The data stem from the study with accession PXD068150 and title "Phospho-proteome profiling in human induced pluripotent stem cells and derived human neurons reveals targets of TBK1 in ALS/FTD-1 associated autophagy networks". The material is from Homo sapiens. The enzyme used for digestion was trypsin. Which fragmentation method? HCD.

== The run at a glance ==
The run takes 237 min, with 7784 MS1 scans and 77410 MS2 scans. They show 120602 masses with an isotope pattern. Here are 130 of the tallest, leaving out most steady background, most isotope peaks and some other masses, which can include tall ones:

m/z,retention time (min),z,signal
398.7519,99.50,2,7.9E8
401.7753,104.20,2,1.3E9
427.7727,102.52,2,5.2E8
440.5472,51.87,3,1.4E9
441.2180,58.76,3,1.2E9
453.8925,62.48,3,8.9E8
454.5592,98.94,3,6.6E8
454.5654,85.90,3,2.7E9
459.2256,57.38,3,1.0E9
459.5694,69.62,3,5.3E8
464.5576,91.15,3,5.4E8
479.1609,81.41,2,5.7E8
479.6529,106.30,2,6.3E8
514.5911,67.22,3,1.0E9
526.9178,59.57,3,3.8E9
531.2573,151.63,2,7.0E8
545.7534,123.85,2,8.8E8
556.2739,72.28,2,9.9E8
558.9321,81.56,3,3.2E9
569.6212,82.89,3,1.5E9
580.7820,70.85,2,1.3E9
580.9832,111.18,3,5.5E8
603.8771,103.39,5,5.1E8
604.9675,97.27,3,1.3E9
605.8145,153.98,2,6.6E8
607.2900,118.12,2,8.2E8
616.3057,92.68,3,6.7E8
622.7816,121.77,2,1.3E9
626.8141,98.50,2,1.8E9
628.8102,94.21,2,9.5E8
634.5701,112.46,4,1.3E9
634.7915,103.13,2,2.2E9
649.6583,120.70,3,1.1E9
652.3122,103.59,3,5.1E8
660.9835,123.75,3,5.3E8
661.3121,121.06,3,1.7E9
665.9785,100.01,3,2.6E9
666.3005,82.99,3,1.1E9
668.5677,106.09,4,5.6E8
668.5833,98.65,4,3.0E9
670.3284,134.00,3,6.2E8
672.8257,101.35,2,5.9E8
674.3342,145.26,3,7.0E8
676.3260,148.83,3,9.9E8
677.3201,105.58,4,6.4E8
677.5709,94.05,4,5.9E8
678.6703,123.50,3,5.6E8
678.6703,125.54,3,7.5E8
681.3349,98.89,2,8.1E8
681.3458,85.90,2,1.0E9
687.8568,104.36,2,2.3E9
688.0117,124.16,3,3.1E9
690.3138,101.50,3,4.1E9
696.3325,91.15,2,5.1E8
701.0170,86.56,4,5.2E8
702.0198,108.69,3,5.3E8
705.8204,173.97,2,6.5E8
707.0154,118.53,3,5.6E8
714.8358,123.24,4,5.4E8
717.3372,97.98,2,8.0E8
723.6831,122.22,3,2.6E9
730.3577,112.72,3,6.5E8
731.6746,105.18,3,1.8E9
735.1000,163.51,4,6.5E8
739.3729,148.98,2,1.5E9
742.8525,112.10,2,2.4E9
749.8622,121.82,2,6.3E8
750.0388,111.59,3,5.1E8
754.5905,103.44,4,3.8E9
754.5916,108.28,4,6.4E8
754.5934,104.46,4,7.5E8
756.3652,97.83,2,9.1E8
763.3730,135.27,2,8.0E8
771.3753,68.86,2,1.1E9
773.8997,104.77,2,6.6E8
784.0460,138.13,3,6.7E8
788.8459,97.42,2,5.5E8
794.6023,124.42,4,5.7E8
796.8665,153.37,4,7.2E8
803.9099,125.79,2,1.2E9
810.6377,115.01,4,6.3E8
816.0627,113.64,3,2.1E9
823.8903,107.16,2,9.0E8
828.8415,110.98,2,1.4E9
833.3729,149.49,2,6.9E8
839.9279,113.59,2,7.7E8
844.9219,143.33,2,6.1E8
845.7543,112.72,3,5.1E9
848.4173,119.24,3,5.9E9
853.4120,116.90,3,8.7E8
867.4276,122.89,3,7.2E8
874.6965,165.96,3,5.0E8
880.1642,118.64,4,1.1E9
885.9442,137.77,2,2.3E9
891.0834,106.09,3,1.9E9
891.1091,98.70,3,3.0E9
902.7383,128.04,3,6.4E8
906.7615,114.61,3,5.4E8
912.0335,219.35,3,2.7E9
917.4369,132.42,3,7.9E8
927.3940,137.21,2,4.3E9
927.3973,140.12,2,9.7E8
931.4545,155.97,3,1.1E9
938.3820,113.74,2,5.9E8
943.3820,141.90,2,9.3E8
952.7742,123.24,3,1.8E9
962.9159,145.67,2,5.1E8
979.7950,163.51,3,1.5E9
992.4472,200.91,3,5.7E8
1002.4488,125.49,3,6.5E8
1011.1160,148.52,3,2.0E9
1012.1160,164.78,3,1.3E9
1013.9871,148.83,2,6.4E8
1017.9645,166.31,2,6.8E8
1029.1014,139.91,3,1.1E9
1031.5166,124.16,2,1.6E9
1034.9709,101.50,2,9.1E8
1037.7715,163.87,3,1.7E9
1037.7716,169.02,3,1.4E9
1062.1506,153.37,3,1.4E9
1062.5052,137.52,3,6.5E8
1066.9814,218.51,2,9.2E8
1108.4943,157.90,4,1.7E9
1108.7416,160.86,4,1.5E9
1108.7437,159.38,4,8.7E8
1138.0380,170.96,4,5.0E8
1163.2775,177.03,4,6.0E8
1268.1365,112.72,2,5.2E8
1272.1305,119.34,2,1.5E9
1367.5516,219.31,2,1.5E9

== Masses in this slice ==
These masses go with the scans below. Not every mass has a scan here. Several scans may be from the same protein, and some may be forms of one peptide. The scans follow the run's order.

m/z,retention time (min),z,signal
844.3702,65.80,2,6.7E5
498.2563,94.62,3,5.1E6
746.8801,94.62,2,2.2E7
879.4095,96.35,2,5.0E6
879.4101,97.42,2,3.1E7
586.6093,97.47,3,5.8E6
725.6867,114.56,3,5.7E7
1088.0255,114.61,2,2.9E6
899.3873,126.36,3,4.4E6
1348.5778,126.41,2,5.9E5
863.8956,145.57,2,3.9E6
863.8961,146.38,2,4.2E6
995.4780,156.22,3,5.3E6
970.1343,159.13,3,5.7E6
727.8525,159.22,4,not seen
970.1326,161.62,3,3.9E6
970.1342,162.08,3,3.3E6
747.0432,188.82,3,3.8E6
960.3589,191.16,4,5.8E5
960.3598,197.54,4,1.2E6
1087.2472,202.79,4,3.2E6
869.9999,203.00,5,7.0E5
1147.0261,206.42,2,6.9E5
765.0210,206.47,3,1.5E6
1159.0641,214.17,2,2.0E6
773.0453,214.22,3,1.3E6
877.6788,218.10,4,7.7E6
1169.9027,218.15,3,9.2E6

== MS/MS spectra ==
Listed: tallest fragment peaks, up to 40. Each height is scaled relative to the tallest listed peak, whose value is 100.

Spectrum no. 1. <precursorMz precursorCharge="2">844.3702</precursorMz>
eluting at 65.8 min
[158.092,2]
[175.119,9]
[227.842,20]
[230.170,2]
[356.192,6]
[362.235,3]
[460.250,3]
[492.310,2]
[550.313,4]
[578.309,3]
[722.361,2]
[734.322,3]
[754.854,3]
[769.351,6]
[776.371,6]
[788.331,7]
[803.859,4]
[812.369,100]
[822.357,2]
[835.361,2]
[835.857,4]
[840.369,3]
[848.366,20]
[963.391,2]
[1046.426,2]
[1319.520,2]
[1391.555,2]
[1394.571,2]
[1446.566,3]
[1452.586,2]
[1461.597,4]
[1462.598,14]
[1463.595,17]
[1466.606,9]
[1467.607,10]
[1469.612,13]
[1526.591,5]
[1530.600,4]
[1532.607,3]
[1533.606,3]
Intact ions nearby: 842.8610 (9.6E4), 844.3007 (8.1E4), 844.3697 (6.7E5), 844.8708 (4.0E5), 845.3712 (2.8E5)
Best candidate: (+304.21)-GSEM(+15.99)DNNC(+57.02)SPTR
Confidence: 99%
Annotation: y1-NH3 158.092; y1 175.119; y3-NH3 356.192; b1 362.235; y4 460.250; a3 550.313; b3 578.309; y6 734.322; b5-CH4SO 776.371; p-CH4SO^2 812.369; b5-H2O 822.357; p-H2O^2 835.361; p-NH3^2 835.857; b5 840.369; y7 848.366; y8 963.391; y9-CH4SO 1046.426; b10-H2O 1394.571

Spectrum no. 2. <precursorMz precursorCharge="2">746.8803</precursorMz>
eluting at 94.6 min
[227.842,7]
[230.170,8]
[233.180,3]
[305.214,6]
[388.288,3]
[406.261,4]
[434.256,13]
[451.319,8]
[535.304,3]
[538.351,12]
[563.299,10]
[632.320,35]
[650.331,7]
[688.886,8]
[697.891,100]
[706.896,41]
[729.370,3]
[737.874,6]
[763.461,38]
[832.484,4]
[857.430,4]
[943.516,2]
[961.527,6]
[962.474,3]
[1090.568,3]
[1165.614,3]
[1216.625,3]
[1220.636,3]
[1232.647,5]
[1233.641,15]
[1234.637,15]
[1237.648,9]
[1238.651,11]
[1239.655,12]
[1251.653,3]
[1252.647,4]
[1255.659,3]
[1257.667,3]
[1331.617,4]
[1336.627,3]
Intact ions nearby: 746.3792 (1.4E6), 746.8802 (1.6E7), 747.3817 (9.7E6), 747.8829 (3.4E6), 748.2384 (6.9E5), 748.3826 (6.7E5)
Best candidate: (+304.21)-EES(+79.97)PQSK(+304.21)
Confidence: 99%
Annotation: cleaved tag 305.214; a1 406.261; b1 434.256; y1 451.319; a2 535.304; y2 538.351; b2 563.299; b3-H3PO4 632.320; p-H3PO4^2 697.891; b4-H3PO4 729.370; p-H2O^2 737.874; y4 763.461; y5-H3PO4 832.484; b5-H3PO4 857.430; y6-H3PO4 961.527

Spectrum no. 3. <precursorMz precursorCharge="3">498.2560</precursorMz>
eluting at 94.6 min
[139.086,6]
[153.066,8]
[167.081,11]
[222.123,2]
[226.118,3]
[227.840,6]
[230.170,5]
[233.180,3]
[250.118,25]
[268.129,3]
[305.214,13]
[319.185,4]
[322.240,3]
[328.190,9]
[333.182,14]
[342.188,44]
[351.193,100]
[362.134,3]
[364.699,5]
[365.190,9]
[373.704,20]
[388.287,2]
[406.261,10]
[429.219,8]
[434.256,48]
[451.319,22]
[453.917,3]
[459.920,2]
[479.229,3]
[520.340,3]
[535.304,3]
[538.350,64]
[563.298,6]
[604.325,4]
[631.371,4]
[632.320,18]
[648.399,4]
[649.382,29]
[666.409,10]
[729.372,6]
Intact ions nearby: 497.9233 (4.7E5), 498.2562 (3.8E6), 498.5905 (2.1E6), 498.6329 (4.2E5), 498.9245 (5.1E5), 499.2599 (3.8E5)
The same neutral mass as scan 2, at another charge and at about the same time. Recurring here: scan 2's b1, b2, y1 and y2.
Best candidate: (+304.21)-EES(+79.97)PQSK(+304.21)
Confidence: 99%
Annotation: int(PQ) 226.118; cleaved tag 305.214; a1 406.261; b1 434.256; y1 451.319; y2-H2O 520.340; a2 535.304; y2 538.350; b2 563.298; b3-H3PO4 632.320; y3-H2O 648.399; y3-NH3 649.382; y3 666.409; b4-H3PO4 729.372

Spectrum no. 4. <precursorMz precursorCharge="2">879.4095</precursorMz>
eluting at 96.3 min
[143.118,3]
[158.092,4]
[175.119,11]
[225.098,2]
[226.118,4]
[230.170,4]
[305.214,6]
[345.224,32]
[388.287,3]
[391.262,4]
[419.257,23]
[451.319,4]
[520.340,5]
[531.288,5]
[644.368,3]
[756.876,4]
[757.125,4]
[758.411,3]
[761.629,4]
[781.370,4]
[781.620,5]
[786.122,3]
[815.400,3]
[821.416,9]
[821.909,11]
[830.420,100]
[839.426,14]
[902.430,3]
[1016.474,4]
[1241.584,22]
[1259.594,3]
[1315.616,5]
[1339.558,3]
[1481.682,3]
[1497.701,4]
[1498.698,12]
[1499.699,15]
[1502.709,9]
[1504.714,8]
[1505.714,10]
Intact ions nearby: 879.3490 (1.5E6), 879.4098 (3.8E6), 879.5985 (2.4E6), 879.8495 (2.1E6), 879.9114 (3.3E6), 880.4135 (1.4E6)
Best candidate: (+304.21)-NPQNSS(+79.97)QSADGLR
Confidence: 45%
Runners-up: (+304.21)-NPQNSSQS(+79.97)ADGLR (45%); (+304.21)-NPQNS(+79.97)SQSADGLR (10%)
Annotation for the first candidate: y1-NH3 158.092; y1 175.119; int(PQ) 226.118; cleaved tag 305.214; y3 345.224; a1 391.262; b1 419.257; y5 531.288; b3 644.368; b4 758.411; y8-H3PO4 815.400; p-H3PO4^2 830.420; y9-H3PO4 902.430; y10-H3PO4 1016.474; y12-H3PO4 1241.584; b10-H3PO4 1315.616; y12 1339.558

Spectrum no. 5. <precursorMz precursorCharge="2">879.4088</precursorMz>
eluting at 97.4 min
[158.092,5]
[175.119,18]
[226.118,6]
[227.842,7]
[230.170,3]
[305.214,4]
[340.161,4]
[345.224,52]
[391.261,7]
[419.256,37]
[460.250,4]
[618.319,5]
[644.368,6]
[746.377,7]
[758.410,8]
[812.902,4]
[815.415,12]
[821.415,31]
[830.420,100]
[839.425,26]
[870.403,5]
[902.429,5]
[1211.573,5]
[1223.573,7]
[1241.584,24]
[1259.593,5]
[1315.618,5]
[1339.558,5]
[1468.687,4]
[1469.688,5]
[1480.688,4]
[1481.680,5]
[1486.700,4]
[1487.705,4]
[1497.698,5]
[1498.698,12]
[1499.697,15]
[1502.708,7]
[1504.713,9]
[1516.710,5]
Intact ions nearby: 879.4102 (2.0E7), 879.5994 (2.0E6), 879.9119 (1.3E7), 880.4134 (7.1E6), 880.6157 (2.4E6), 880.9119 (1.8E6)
Best candidate: (+304.21)-NPQNSS(+79.97)QSADGLR
Confidence: 50%
Runners-up: (+304.21)-NPQNS(+79.97)SQSADGLR (50%)
Annotation for the first candidate: y1-NH3 158.092; y1 175.119; int(PQ) 226.118; cleaved tag 305.214; int(PQN) 340.161; y3 345.224; a1 391.261; b1 419.256; y4 460.250; y6 618.319; b3 644.368; y7 746.377; b4 758.410; p-H3PO4^2 830.420; p-H2O^2 870.403; y9-H3PO4 902.429; y12-H3PO4 1241.584; b10-H3PO4 1315.618; y12 1339.558

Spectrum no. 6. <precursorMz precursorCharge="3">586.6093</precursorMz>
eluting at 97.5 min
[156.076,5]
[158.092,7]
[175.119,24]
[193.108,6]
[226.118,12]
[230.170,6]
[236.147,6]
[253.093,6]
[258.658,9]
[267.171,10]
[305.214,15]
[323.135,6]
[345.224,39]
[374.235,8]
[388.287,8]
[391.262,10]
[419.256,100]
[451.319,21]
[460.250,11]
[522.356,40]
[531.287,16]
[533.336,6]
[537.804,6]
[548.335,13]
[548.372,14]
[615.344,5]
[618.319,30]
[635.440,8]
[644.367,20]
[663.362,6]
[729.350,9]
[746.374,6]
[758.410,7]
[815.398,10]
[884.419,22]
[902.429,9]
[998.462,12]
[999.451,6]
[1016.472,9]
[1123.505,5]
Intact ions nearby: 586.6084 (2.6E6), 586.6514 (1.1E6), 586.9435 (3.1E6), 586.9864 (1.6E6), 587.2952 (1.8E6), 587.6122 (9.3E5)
Best candidate: (+304.21)-NPQNSS(+79.97)QSADGLR
Confidence: 85%
Runners-up: (+304.21)-NPQNS(+79.97)SQSADGLR (15%)
Annotation for the first candidate: y1-NH3 158.092; y1 175.119; int(PQ) 226.118; cleaved tag 305.214; y3 345.224; a1 391.262; b1 419.256; y4 460.250; y5 531.287; y6 618.319; b3 644.367; y7-NH3 729.350; y7 746.374; b4 758.410; y8-H3PO4 815.398; y9-H3PO4 902.429; y10-H3PO4 1016.472

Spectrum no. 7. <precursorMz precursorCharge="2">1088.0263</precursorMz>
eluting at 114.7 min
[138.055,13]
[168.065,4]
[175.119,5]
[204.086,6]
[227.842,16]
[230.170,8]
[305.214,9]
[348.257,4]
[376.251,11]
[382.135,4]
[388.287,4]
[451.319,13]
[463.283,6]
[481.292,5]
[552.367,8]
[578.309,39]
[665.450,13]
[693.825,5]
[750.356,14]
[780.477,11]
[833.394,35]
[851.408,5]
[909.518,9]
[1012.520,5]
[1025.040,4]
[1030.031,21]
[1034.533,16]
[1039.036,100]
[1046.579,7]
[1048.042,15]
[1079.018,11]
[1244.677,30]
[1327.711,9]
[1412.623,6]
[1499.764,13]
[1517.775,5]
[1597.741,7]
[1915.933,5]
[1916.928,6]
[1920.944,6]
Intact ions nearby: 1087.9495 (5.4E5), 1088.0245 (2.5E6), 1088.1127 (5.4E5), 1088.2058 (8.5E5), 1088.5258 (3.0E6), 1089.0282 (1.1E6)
Best candidate: (+304.21)-ASN(+0.98)GDT(+79.97)PTHEDLTK(+304.21)
Confidence: 90%
Annotation: cleaved tag 305.214; a1 348.257; b1 376.251; int(HED) 382.135; y1 451.319; b2 463.283; y2 552.367; b3 578.309; y3 665.450; b5 750.356; y4 780.477; b6-H3PO4 833.394; y13-H3PO4^2 851.408; y5 909.518; p-H3PO4^2 1039.036; y6 1046.579; p-H2O^2 1079.018; y8 1244.677; y9-H3PO4 1327.711; b11-H3PO4 1412.623; y11-H3PO4 1499.764; y11 1597.741

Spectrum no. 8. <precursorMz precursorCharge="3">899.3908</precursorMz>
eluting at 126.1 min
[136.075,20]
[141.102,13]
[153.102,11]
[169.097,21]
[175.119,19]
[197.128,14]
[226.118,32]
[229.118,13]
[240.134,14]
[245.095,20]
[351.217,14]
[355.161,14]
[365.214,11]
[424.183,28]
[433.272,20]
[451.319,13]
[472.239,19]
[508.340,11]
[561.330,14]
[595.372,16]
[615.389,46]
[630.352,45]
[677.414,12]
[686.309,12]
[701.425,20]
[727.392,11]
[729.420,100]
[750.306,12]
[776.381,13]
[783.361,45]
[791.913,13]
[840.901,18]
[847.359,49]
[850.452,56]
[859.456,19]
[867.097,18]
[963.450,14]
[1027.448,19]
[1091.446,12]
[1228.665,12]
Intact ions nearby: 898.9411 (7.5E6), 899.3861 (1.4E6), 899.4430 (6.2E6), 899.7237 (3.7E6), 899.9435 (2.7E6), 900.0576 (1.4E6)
Best candidate: (+304.21)-QQS(+79.97)VPAASSYDSPM(+15.99)PPSM(+15.99)EDR
Confidence: 90%
Annotation: imm(Y) 136.075; y1 175.119; int(PAA) 240.134; y7^2 424.183; b1 433.272; b2 561.330; b3-H3PO4 630.352; y6-CH4SO 686.309; b4-H3PO4 729.420; y6 750.306; y7-CH4SO 783.361; y7 847.359; y9-CH4SO 1027.448; y9 1091.446

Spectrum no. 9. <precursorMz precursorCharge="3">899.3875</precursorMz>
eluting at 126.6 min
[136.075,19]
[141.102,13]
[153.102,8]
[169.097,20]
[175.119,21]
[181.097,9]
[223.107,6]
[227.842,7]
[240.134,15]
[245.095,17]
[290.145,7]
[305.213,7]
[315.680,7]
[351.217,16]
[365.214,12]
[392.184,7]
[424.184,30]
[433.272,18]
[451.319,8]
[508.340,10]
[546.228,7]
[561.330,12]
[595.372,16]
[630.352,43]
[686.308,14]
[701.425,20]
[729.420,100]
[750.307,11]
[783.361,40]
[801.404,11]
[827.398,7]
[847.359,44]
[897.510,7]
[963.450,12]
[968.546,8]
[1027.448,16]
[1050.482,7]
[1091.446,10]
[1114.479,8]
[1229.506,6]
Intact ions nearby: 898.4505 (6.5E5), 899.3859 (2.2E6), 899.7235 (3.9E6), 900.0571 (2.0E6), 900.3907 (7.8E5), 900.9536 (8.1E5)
The same precursor as scan 8. Recurring here: scan 8's b1, b2, y1, y6, y7, y7^2 and y9.
Best candidate: (+304.21)-QQS(+79.97)VPAASSYDSPM(+15.99)PPSM(+15.99)EDR
Confidence: 99%
Annotation: imm(Y) 136.075; int(PA-CO) 141.102; int(PA) 169.097; y1 175.119; int(PAA) 240.134; int(PM(+15.99)) 245.095; y2 290.145; cleaved tag 305.213; y7-CH4SO^2 392.184; y7^2 424.184; b1 433.272; y9^2 546.228; b2 561.330; b3-H3PO4 630.352; y6-CH4SO 686.308; b4-H3PO4 729.420; y6 750.307; y7-CH4SO 783.361; b4 827.398; y7 847.359; b6-H3PO4 897.510; b7-H3PO4 968.546; y9-CH4SO 1027.448; y9 1091.446; y10-CH4SO 1114.479; y11-CH4SO 1229.506

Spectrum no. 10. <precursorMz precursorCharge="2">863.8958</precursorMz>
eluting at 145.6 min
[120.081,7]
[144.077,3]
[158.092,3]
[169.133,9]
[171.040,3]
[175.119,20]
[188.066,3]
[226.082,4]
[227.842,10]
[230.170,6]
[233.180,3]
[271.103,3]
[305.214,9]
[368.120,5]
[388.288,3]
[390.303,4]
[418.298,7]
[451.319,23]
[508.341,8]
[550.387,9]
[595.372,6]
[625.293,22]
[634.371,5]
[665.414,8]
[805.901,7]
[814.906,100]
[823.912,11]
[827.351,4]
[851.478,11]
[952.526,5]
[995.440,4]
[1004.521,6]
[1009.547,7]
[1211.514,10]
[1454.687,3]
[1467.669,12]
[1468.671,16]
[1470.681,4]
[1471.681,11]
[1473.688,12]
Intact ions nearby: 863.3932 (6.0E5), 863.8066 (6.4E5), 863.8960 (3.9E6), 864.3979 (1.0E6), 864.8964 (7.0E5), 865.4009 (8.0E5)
Best candidate: (+304.21)-ISEVS(+79.97)SDSFTDR
Confidence: 85%
Runners-up: something else (15%)
Annotation: imm(F) 120.081; y1-NH3 158.092; y1 175.119; cleaved tag 305.214; a1 390.303; b1 418.298; y5 625.293; b3 634.371; p-H3PO4^2 814.906; y7 827.351; y9-H3PO4 995.440; b7-H3PO4 1004.521; y11-H3PO4 1211.514; b11-H3PO4 1454.687

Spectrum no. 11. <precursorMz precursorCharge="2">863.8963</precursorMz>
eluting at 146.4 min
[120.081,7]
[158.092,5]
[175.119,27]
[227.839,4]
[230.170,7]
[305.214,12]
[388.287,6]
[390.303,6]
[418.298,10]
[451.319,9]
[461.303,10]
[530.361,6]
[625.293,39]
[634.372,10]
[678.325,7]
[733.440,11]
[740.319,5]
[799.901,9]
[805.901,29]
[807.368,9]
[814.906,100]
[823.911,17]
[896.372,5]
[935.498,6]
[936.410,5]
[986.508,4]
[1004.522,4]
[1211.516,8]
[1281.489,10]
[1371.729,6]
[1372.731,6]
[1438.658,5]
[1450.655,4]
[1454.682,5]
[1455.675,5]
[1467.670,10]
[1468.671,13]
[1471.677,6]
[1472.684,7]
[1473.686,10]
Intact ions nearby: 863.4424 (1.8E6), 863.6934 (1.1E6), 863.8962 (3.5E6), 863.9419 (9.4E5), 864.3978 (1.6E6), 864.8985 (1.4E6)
The same precursor as scan 10. The peaks in common include scan 10's b1, b3, y1 and y5.
Best candidate: (+304.21)-ISEVS(+79.97)SDSFTDR
Confidence: 50%
Runners-up: (+304.21)-ISEVSS(+79.97)DSFTDR (50%)
Annotation for the first candidate: imm(F) 120.081; y1-NH3 158.092; y1 175.119; cleaved tag 305.214; a1 390.303; b1 418.298; y5 625.293; b3 634.372; b4 733.440; y6 740.319; p-H3PO4^2 814.906; y8-H3PO4 896.372; b7-H3PO4 1004.522; y11-H3PO4 1211.516; b11-H3PO4 1454.682; b11-H3PO4 M+1 1455.675

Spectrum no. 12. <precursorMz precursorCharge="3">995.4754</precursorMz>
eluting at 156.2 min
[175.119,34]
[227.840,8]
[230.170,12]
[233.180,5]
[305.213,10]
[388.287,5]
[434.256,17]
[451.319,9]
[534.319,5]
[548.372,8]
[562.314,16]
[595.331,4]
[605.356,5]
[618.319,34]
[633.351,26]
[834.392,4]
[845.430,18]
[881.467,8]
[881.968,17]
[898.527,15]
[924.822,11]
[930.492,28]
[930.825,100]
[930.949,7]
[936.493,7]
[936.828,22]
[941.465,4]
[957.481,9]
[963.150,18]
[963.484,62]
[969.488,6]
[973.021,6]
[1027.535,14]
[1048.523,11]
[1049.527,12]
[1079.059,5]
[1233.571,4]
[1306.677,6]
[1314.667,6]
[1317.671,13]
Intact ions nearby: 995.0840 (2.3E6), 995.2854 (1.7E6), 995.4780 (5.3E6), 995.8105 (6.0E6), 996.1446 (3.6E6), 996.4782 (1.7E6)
Best candidate: (+304.21)-EQAPDIS(+79.97)PK(+304.21)S(+79.97)DTLTDSQIDR
Confidence: 85%
Runners-up: something else (15%)
Annotation: y1 175.119; cleaved tag 305.213; b1 434.256; a2 534.319; b2 562.314; a3 605.356; y5 618.319; b3 633.351; y7 834.392; b5 845.430; y13-H3PO4^2 881.467; b7-H3PO4 1027.535; y9 1048.523; y9 M+1 1049.527

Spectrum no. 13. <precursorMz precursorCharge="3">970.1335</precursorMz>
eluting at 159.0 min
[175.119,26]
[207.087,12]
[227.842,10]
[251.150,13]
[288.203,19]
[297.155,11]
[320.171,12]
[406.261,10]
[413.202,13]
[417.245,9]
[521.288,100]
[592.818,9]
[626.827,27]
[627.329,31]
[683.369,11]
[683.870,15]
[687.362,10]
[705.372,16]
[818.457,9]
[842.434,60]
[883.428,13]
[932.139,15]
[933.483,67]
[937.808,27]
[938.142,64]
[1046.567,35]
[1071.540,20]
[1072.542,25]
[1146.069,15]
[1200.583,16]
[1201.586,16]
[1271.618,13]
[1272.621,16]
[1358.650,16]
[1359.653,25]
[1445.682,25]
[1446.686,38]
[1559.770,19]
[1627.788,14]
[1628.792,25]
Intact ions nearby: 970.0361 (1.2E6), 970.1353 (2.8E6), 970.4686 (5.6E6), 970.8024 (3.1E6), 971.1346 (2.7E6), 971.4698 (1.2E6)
Best candidate: (+304.21)-TDPSLDLHS(+79.97)LSSAETQPAQEELR
Confidence: 99%
Annotation: y1 175.119; int(LH) 251.150; y2 288.203; int(QPA) 297.155; b1 406.261; int(DPSL) 413.202; y3 417.245; b2 521.288; b9-H3PO4^2 626.827; b9-H3PO4^2 M+1 627.329; b10-H3PO4^2 683.369; b10-H3PO4^2 M+1 683.870; b4-H2O 687.362; b4 705.372; b5 818.457; y7 842.434; b6 933.483; b7 1046.567; y9 1071.540; y9 M+1 1072.542; y10 1200.583; y10 M+1 1201.586; y11 1271.618; y11 M+1 1272.621; y12 1358.650; y12 M+1 1359.653; y13 1445.682; y13 M+1 1446.686; y15-H3PO4 1627.788; y15-H3PO4 M+1 1628.792

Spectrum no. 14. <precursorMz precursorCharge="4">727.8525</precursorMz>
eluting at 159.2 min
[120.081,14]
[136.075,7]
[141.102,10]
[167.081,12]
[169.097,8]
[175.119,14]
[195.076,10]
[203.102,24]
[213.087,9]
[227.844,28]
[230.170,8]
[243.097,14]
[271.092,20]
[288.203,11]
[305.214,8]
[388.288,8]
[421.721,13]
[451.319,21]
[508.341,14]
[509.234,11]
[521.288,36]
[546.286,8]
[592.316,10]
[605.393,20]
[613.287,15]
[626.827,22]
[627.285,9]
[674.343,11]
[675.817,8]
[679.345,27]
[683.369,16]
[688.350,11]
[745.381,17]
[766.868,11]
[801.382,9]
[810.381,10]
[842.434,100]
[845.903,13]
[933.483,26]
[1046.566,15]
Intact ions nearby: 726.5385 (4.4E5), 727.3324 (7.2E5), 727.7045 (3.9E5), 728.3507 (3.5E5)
The same neutral mass as scan 13, at another charge and at about the same time. Shared peaks include that scan's b2, b6, b7, y1, y2 and y7.
Best candidate: (+304.21)-TDPSLDLHS(+79.97)LSSAETQPAQEELR
Confidence: 95%
Annotation: int(PA-CO) 141.102; int(PA) 169.097; y1 175.119; int(DP) 213.087; y2 288.203; cleaved tag 305.214; y7^2 421.721; b2 521.288; y4 546.286; b8^2 592.316; b9-H3PO4^2 626.827; y5 674.343; b9^2 675.817; b10-H3PO4^2 683.369; y6 745.381; b11-H2O^2 766.868; b12-H2O^2 810.381; y7 842.434; b13-H2O^2 845.903; b6 933.483; b7 1046.566

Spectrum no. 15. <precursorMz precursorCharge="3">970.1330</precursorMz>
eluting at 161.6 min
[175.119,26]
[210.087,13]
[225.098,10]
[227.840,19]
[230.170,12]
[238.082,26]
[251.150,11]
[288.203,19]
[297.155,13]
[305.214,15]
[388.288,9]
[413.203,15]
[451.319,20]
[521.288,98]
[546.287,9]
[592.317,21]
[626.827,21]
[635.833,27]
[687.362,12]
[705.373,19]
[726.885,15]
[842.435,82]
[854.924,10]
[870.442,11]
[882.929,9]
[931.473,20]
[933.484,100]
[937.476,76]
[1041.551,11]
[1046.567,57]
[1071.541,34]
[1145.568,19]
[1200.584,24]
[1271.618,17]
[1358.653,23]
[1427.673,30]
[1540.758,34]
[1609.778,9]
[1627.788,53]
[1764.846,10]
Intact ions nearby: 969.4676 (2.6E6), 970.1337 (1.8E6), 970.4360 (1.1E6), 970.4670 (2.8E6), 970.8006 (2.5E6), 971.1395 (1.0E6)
Same precursor as scan 13, but 3 min later. A modification may sit on another residue here, which would move the fragments between the two sites. The peaks in common include scan 13's b7, y1, y2, y7, y9, y10, y11 and y12.
Best candidate: (+304.21)-TDPSLDLHSLS(+79.97)SAETQPAQEELR
Confidence: 95%
Annotation: y1 175.119; int(HS) 225.098; int(LH) 251.150; y2 288.203; int(QPA) 297.155; cleaved tag 305.214; int(DPSL) 413.203; b2 521.288; y4 546.287; b8^2 592.317; b9-H2O^2 626.827; b9^2 635.833; b4-H2O 687.362; b4 705.373; b11-H3PO4^2 726.885; y7 842.435; b14-H3PO4^2 870.442; y16-H3PO4^2 882.929; b6 933.484; p-H3PO4^3 937.476; b7 1046.567; y9 1071.541; y21-H3PO4^2 1145.568; y10 1200.584; y11 1271.618; y12 1358.653; y13-H3PO4 1427.673; y14-H3PO4 1540.758; y15-H3PO4 1627.788; y16-H3PO4 1764.846

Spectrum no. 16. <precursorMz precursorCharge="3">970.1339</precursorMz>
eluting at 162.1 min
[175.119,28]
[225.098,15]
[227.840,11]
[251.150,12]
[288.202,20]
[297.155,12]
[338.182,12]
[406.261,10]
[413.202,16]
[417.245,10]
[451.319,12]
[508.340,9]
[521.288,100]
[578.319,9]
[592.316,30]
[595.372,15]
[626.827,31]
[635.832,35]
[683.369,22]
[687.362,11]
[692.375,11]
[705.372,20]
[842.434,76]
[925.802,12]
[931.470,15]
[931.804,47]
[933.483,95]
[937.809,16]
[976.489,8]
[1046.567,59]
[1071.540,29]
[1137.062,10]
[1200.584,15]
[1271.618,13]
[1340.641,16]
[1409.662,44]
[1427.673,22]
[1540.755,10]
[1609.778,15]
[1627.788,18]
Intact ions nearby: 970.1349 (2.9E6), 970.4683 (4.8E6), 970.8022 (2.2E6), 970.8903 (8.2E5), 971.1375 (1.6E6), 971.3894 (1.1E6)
Same neutral mass as scan 14, in a different charge state, but 3 min later. A modification may sit on another residue here, which would move the fragments between the two sites. Recurring here: scan 14's b2, b6, b7, b8^2, y1, y2 and y7.
Best candidate: (+304.21)-TDPSLDLHSLSS(+79.97)AETQPAQEELR
Confidence: 95%
Annotation: y1 175.119; int(HS) 225.098; int(LH) 251.150; y2 288.202; int(QPA) 297.155; int(LHS) 338.182; b1 406.261; int(DPSL) 413.202; y3 417.245; b2 521.288; b8^2 592.316; b9-H2O^2 626.827; b9^2 635.832; b10-H2O^2 683.369; b4-H2O 687.362; b10^2 692.375; b4 705.372; y7 842.434; b6 933.483; b7 1046.567; y9 1071.540; y10 1200.584; y11 1271.618; y12-H3PO4 1340.641; y13-H3PO4 1427.673; y14-H3PO4 1540.755; y15-H3PO4 1627.788

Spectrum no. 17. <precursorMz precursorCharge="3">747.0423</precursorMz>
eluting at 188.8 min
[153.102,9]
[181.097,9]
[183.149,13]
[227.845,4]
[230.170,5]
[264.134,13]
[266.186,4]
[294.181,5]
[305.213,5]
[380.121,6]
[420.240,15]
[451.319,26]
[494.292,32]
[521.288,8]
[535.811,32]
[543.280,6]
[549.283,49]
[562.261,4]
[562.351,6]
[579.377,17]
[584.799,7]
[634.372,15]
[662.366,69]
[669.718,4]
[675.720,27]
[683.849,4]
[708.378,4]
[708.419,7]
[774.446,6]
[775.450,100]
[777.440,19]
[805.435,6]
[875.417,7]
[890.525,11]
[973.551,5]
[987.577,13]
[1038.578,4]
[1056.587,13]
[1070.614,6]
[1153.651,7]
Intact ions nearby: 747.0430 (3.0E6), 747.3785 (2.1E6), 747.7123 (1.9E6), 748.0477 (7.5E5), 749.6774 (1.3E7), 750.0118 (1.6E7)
Best candidate: (+304.21)-DEILPTT(+79.97)PIS(+79.97)EQK(+304.21)
Confidence: 98%
Annotation: cleaved tag 305.213; int(PTT(+79.97)) 380.121; b1 420.240; y1 451.319; y6-H3PO4^2 494.292; a2 521.288; y6^2 543.280; b2 549.283; y2-NH3 562.351; y2 579.377; y7-H3PO4^2 584.799; a3 634.372; b3 662.366; y9-H3PO4^2 683.849; y3 708.419; b4 775.450; y4-H3PO4 777.440; y4 875.417; y5-H3PO4 890.525; b6 973.551; y6-H3PO4 987.577; b7-H3PO4 1056.587

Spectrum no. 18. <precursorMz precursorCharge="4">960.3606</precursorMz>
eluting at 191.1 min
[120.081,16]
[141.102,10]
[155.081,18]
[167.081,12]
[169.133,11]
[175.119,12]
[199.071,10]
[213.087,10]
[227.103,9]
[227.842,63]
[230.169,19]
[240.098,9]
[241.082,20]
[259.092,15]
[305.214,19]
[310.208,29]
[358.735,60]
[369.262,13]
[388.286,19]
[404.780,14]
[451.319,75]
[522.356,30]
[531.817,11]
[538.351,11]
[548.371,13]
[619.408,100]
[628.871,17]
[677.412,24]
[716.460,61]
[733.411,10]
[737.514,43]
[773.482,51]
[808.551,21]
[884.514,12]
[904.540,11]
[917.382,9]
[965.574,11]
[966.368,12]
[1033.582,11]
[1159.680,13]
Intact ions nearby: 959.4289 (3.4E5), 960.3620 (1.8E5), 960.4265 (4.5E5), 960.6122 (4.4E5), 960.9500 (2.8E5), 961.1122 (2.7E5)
Best candidate: (+304.21)-K(+304.21)AAM(+15.99)K(+304.21)PK(+304.21)PLSVLK(+304.21)SLEEK(+304.21)
Confidence: 20%
Runners-up: (+304.21)-PIPVK(+304.21)PVPEEPVPTK(+304.21)PK(+304.21)APPAK(+304.21) at M+1 (5%); something else (75%)
Annotation for the first candidate: cleaved tag 305.214; b1^2 369.262; b2^2 404.780; y1 451.319; b1 737.514; b2 808.551

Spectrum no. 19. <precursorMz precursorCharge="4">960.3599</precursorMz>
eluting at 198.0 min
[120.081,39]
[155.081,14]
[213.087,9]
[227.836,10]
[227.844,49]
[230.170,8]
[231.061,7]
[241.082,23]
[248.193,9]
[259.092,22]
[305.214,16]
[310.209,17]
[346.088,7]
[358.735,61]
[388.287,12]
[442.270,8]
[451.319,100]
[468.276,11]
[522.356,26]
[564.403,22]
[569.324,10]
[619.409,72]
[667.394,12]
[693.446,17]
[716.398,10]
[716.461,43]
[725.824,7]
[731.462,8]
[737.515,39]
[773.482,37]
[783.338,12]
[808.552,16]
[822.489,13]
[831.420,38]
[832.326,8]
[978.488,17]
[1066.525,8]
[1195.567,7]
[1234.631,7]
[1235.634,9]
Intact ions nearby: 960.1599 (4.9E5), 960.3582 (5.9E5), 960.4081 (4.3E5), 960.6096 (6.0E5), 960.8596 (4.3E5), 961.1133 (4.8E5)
Best candidate: (+304.21)-K(+304.21)AAM(+15.99)K(+304.21)PK(+304.21)PLSVLK(+304.21)SLEEK(+304.21)
Confidence: 60%
Runners-up: (+304.21)-PIPVK(+304.21)PVPEEPVPTK(+304.21)PK(+304.21)APPAK(+304.21) at M+1 (15%); something else (25%)
Annotation for the first candidate: cleaved tag 305.214; y1 451.319; b1 737.515; b2 808.552; y4 822.489
Apparently also in the isolation window: (+304.21)-YTFDFSEEEDDDADDDDDDNNDLEELK(+304.21), charge 4, m/z 959.91; its peaks: y2 564.403; b2 569.324; y3 693.446; b3 716.398; b4 831.420; b5 978.488

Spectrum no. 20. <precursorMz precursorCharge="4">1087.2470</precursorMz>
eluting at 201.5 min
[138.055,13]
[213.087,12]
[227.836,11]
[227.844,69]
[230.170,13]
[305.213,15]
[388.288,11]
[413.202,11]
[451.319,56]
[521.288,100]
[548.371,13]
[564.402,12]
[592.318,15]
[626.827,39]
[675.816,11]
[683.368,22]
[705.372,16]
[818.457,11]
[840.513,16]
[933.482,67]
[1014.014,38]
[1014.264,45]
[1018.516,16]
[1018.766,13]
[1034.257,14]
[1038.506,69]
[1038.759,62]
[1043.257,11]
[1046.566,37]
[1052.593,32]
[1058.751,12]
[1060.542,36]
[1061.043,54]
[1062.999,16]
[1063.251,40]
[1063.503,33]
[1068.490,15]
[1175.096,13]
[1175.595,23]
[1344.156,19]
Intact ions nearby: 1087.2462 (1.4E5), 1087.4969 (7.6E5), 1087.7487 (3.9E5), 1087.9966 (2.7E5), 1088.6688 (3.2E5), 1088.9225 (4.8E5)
Compared with scan 14, this peptide measures about 1437.58 Da heavier. Recurring here: scan 14's b2, b6, b7, b8^2 and b9^2.
Best candidate: (+304.21)-TDPSLDLHS(+79.97)LS(+79.97)S(+79.97)AETQPAQEELREDPDFEIK(+304.21)
Confidence: 70%
Runners-up: (+304.21)-TDPSLDLHS(+79.97)LSS(+79.97)AET(+79.97)QPAQEELREDPDFEIK(+304.21) (10%); (+304.21)-TDPSLDLHS(+79.97)LS(+79.97)SAET(+79.97)QPAQEELREDPDFEIK(+304.21) (5%)
Annotation for the first candidate: int(DP) 213.087; cleaved tag 305.213; int(DPSL) 413.202; y1 451.319; b2 521.288; y2 564.402; b8^2 592.318; b9-H3PO4^2 626.827; b9^2 675.816; b10-H3PO4^2 683.368; b4 705.372; b5 818.457; y4 840.513; b6 933.482; b7 1046.566; y6 1052.593; y15^2 1060.542; y15^2 M+1 1061.043; y17^2 1175.096; y17^2 M+1 1175.595

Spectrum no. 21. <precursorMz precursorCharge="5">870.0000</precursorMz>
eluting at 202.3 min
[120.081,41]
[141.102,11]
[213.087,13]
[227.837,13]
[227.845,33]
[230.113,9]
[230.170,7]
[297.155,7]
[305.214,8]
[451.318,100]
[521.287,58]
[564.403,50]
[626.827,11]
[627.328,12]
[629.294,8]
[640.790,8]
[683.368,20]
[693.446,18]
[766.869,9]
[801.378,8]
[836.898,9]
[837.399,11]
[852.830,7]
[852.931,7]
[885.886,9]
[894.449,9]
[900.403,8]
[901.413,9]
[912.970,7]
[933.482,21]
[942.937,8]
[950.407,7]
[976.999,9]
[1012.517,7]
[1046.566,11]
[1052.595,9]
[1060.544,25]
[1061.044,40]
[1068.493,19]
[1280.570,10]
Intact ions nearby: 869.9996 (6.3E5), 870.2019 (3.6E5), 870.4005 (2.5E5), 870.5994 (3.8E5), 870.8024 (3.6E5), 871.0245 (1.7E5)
Against scan 14, the neutral mass is about 1437.58 Da heavier. Recurring here: that scan's b2, b6 and b7.
Best candidate: (+304.21)-TDPSLDLHS(+79.97)LS(+79.97)S(+79.97)AETQPAQEELREDPDFEIK(+304.21)
Confidence: 85%
Runners-up: something else (15%)
Annotation: imm(F) 120.081; int(DP) 213.087; int(TQ) 230.113; int(QPA) 297.155; cleaved tag 305.214; y1 451.318; b2 521.287; y2 564.403; b9-H3PO4^2 626.827; b9-H3PO4^2 M+1 627.328; b10-H3PO4^2 683.368; y3 693.446; b11-H3PO4^2 766.869; b13-H3PO4^2 885.886; b6 933.482; b14-H3PO4^2 950.407; b7 1046.566; y6 1052.595; y15^2 1060.544; y15^2 M+1 1061.044

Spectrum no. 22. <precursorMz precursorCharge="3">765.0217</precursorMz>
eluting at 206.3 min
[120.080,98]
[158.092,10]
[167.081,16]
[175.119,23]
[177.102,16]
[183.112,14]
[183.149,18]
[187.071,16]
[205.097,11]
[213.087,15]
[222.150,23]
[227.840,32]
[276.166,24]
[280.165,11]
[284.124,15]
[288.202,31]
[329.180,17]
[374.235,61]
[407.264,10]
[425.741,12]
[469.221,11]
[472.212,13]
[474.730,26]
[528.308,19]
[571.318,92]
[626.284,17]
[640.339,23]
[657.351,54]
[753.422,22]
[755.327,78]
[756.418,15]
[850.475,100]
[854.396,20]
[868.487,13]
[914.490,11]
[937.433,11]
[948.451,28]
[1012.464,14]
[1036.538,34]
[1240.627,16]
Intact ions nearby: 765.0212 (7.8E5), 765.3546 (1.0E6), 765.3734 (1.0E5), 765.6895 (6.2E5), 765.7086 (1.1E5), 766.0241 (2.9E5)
Best candidate: (+304.21)-S(+79.97)PGEVTGFGEPLS(+79.97)PGEIR
Confidence: 99%
Annotation: imm(F) 120.080; y1-NH3 158.092; y1 175.119; int(GF-CO) 177.102; int(GE) 187.071; int(GF) 205.097; int(PGE) 284.124; y2 288.202; y8-H3PO4^2 425.741; b1 472.212; y8^2 474.730; b3-H3PO4 528.308; y5 571.318; b3 626.284; y6-H3PO4 640.339; b4-H3PO4 657.351; y7-H3PO4 753.422; b4 755.327; b5-H3PO4 756.418; y8-H3PO4 850.475; b5 854.396; b7-H3PO4 914.490; b6-H2O 937.433; y8 948.451; b7 1012.464; y10-H3PO4 1036.538; y12-H3PO4 1240.627

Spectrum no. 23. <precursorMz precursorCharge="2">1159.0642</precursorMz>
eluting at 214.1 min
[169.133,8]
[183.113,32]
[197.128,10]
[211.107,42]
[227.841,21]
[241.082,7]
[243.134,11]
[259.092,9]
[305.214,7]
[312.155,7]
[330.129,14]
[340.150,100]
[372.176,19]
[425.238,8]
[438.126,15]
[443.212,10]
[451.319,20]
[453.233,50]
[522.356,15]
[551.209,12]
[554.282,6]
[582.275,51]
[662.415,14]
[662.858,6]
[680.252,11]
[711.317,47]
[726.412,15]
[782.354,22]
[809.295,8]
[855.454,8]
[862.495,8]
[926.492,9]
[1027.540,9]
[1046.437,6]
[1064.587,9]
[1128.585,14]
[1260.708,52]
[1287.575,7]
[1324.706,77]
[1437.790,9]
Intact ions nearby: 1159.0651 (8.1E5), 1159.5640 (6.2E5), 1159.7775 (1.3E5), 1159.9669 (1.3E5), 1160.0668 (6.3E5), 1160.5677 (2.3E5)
Best candidate: (+42.01)-S(+79.97)VELEEALPVTTAEGM(+15.99)AK(+304.21)
Confidence: 99%
Annotation: int(PV-CO) 169.133; int(PV) 197.128; b2-H3PO4 211.107; int(EE-H2O) 241.082; int(EL) 243.134; int(EE) 259.092; cleaved tag 305.214; int(EEA) 330.129; b3-H3PO4 340.150; int(ELE) 372.176; b3 438.126; int(LEEA) 443.212; y1 451.319; b4-H3PO4 453.233; y2 522.356; b4 551.209; b5-H3PO4 582.275; y4-CH4SO 662.415; y10^2 662.858; b5 680.252; b6-H3PO4 711.317; y4 726.412; b7-H3PO4 782.354; b6 809.295; y5 855.454; y6-CH4SO 862.495; y6 926.492; y7 1027.540; y8-CH4SO 1064.587; y8 1128.585; y10-CH4SO 1260.708; y10 1324.706; y11 1437.790

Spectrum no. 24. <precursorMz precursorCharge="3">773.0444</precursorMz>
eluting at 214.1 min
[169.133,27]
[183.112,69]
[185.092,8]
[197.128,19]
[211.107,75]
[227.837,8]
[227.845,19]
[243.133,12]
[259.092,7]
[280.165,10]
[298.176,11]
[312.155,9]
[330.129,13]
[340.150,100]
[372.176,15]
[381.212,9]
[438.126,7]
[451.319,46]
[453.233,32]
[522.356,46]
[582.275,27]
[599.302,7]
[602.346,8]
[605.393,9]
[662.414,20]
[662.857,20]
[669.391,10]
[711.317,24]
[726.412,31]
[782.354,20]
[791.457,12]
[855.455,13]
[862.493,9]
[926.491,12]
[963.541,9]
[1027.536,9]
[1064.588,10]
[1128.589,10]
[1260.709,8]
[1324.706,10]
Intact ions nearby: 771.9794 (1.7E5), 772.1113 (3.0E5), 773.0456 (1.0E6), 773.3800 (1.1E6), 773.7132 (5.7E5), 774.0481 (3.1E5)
The same neutral mass as scan 23, at another charge and at about the same time. Shared peaks include scan 23's y2, y4, y5, y6, y7, y8, y10 and y10^2.
Best candidate: (+42.01)-S(+79.97)VELEEALPVTTAEGM(+15.99)AK(+304.21)
Confidence: 99%
Annotation: int(PV-CO) 169.133; int(PV) 197.128; b2-H3PO4 211.107; int(EL) 243.133; int(EE) 259.092; int(PVT-H2O) 280.165; int(PVT) 298.176; int(EEA) 330.129; b3-H3PO4 340.150; int(ELE) 372.176; b3 438.126; y1 451.319; b4-H3PO4 453.233; y2 522.356; b5-H3PO4 582.275; int(PVTTAE) 599.302; y3-CH4SO 605.393; y4-CH4SO 662.414; y10^2 662.857; y3 669.391; b6-H3PO4 711.317; y4 726.412; b7-H3PO4 782.354; y5-CH4SO 791.457; y5 855.455; y6-CH4SO 862.493; y6 926.491; y7-CH4SO 963.541; y7 1027.536; y8-CH4SO 1064.588; y8 1128.589; y10-CH4SO 1260.709; y10 1324.706

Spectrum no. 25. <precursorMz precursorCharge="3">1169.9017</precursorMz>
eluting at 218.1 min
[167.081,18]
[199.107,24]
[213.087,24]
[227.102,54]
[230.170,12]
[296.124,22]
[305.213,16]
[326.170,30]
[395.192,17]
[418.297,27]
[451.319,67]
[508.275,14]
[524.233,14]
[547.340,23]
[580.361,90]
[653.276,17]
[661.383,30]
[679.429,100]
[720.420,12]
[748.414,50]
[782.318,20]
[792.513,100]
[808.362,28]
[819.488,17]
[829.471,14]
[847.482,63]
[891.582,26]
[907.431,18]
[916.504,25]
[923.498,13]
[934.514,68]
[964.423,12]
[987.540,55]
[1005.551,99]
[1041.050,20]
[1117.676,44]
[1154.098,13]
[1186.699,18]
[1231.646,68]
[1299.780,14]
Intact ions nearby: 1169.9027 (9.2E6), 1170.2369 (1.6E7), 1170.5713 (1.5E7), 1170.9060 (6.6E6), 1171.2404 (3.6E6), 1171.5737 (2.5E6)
Best candidate: (+304.21)-LENSVSAPEPDIS(+79.97)EEELS(+79.97)PEVIVEK(+304.21)
Confidence: 99%
Annotation: int(PE-CO) 199.107; int(PD) 213.087; int(PE) 227.102; cleaved tag 305.213; int(PDI) 326.170; int(APEP) 395.192; b1 418.297; y1 451.319; b2 547.340; y2 580.361; b3 661.383; y3 679.429; a4 720.420; b4 748.414; y4 792.513; a5 819.488; b5-H2O 829.471; b5 847.482; y5 891.582; b6-H2O 916.504; b6 934.514; b7-H2O 987.540; b7 1005.551; y7 1117.676; y8-H3PO4 1186.699; b9 1231.646; y9-H3PO4 1299.780

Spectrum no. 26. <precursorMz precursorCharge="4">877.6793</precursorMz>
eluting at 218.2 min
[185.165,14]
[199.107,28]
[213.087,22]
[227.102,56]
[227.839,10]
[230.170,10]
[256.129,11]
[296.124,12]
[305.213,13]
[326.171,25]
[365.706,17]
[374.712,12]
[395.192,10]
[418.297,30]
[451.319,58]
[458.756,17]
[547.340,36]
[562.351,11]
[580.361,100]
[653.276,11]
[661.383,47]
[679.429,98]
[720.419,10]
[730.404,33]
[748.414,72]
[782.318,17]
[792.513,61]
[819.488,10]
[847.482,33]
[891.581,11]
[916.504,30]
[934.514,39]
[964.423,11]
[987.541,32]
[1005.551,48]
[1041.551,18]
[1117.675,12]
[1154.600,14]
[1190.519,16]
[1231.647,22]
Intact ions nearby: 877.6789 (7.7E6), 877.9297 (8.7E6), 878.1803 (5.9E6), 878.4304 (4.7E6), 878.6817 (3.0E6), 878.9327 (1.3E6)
Same neutral mass as scan 25, at another charge and at about the same time. Recurring here: scan 25's b7, b9, y1, y2, y3, y4, y5 and y7.
Best candidate: (+304.21)-LENSVSAPEPDIS(+79.97)EEELS(+79.97)PEVIVEK(+304.21)
Confidence: 99%
Annotation: int(PE-CO) 199.107; int(PD) 213.087; int(PE) 227.102; int(SAP) 256.129; cleaved tag 305.213; int(PDI) 326.171; int(APEP) 395.192; b1 418.297; y1 451.319; b2 547.340; y2-H2O 562.351; y2 580.361; b3 661.383; y3 679.429; a4 720.419; b4-H2O 730.404; b4 748.414; y4 792.513; a5 819.488; b5 847.482; y5 891.581; b6-H2O 916.504; b6 934.514; b7-H2O 987.541; b7 1005.551; y7 1117.675; b9 1231.647

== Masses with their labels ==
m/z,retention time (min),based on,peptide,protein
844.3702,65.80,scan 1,(+304.21)-GSEM(+15.99)DNNC(+57.02)SPTR,MBD4
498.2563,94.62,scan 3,(+304.21)-EES(+79.97)PQSK(+304.21),EPB41
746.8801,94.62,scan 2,(+304.21)-EES(+79.97)PQSK(+304.21),EPB41
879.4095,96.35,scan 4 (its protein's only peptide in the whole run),(+304.21)-NPQNSS(+79.97)QSADGLR (site uncertain),U2AF1 (rests on one peptide)
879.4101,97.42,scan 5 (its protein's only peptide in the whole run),(+304.21)-NPQNSS(+79.97)QSADGLR (site uncertain),U2AF1 (rests on one peptide)
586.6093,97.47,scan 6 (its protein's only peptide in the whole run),(+304.21)-NPQNSS(+79.97)QSADGLR (site uncertain),U2AF1 (rests on one peptide)
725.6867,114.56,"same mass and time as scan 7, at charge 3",(+304.21)-ASN(+0.98)GDT(+79.97)PTHEDLTK(+304.21),EPB41
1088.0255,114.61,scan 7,(+304.21)-ASN(+0.98)GDT(+79.97)PTHEDLTK(+304.21),EPB41
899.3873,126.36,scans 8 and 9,(+304.21)-QQS(+79.97)VPAASSYDSPM(+15.99)PPSM(+15.99)EDR,ANKRD11
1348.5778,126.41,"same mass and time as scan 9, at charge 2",(+304.21)-QQS(+79.97)VPAASSYDSPM(+15.99)PPSM(+15.99)EDR,ANKRD11
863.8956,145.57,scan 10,(+304.21)-ISEVS(+79.97)SDSFTDR,ANKRD11
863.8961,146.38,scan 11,(+304.21)-ISEVS(+79.97)SDSFTDR (site uncertain),ANKRD11
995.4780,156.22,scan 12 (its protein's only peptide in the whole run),(+304.21)-EQAPDIS(+79.97)PK(+304.21)S(+79.97)DTLTDSQIDR,SETX (rests on one peptide)
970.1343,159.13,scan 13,(+304.21)-TDPSLDLHS(+79.97)LSSAETQPAQEELR,EPB41
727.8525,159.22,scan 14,(+304.21)-TDPSLDLHS(+79.97)LSSAETQPAQEELR,EPB41
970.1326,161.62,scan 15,(+304.21)-TDPSLDLHSLS(+79.97)SAETQPAQEELR,EPB41
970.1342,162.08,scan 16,(+304.21)-TDPSLDLHSLSS(+79.97)AETQPAQEELR,EPB41
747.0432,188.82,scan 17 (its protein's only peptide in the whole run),(+304.21)-DEILPTT(+79.97)PIS(+79.97)EQK(+304.21),RPS3 (rests on one peptide)
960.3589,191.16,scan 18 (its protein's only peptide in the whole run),(+304.21)-K(+304.21)AAM(+15.99)K(+304.21)PK(+304.21)PLSVLK(+304.21)SLEEK(+304.21) (only a guess),"BIRC6, if the peptide is right (rests on one peptide)"
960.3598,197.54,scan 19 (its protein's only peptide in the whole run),(+304.21)-K(+304.21)AAM(+15.99)K(+304.21)PK(+304.21)PLSVLK(+304.21)SLEEK(+304.21) (uncertain),"BIRC6, if the peptide is right (rests on one peptide)"
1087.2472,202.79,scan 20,(+304.21)-TDPSLDLHS(+79.97)LS(+79.97)S(+79.97)AETQPAQEELREDPDFEIK(+304.21) (site uncertain),EPB41
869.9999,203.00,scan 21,(+304.21)-TDPSLDLHS(+79.97)LS(+79.97)S(+79.97)AETQPAQEELREDPDFEIK(+304.21),EPB41
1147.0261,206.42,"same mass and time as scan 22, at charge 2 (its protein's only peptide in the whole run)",(+304.21)-S(+79.97)PGEVTGFGEPLS(+79.97)PGEIR,BRD10 (rests on one peptide)
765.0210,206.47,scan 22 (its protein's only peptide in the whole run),(+304.21)-S(+79.97)PGEVTGFGEPLS(+79.97)PGEIR,BRD10 (rests on one peptide)
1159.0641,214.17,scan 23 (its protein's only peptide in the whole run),(+42.01)-S(+79.97)VELEEALPVTTAEGM(+15.99)AK(+304.21),H1-10 (rests on one peptide)
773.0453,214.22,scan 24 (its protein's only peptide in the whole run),(+42.01)-S(+79.97)VELEEALPVTTAEGM(+15.99)AK(+304.21),H1-10 (rests on one peptide)
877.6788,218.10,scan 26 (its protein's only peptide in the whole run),(+304.21)-LENSVSAPEPDIS(+79.97)EEELS(+79.97)PEVIVEK(+304.21),ZNF184 (rests on one peptide)
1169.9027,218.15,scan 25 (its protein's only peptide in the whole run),(+304.21)-LENSVSAPEPDIS(+79.97)EEELS(+79.97)PEVIVEK(+304.21),ZNF184 (rests on one peptide)

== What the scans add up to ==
- Scans 2, 3, 7, 13, 14, 15, 16, 20 and 21: 4 peptides of Protein 4.1 (EPB41, P11171). These scans cover residues 55-68, 141-171 and 186-192 of its 864 residues.
- Scans 8, 9, 10 and 11: 2 peptides of Ankyrin repeat domain-containing protein 11 (ANKRD11, Q6UB99). These scans cover residues 1300-1311 and 1812-1832 of its 2663 residues.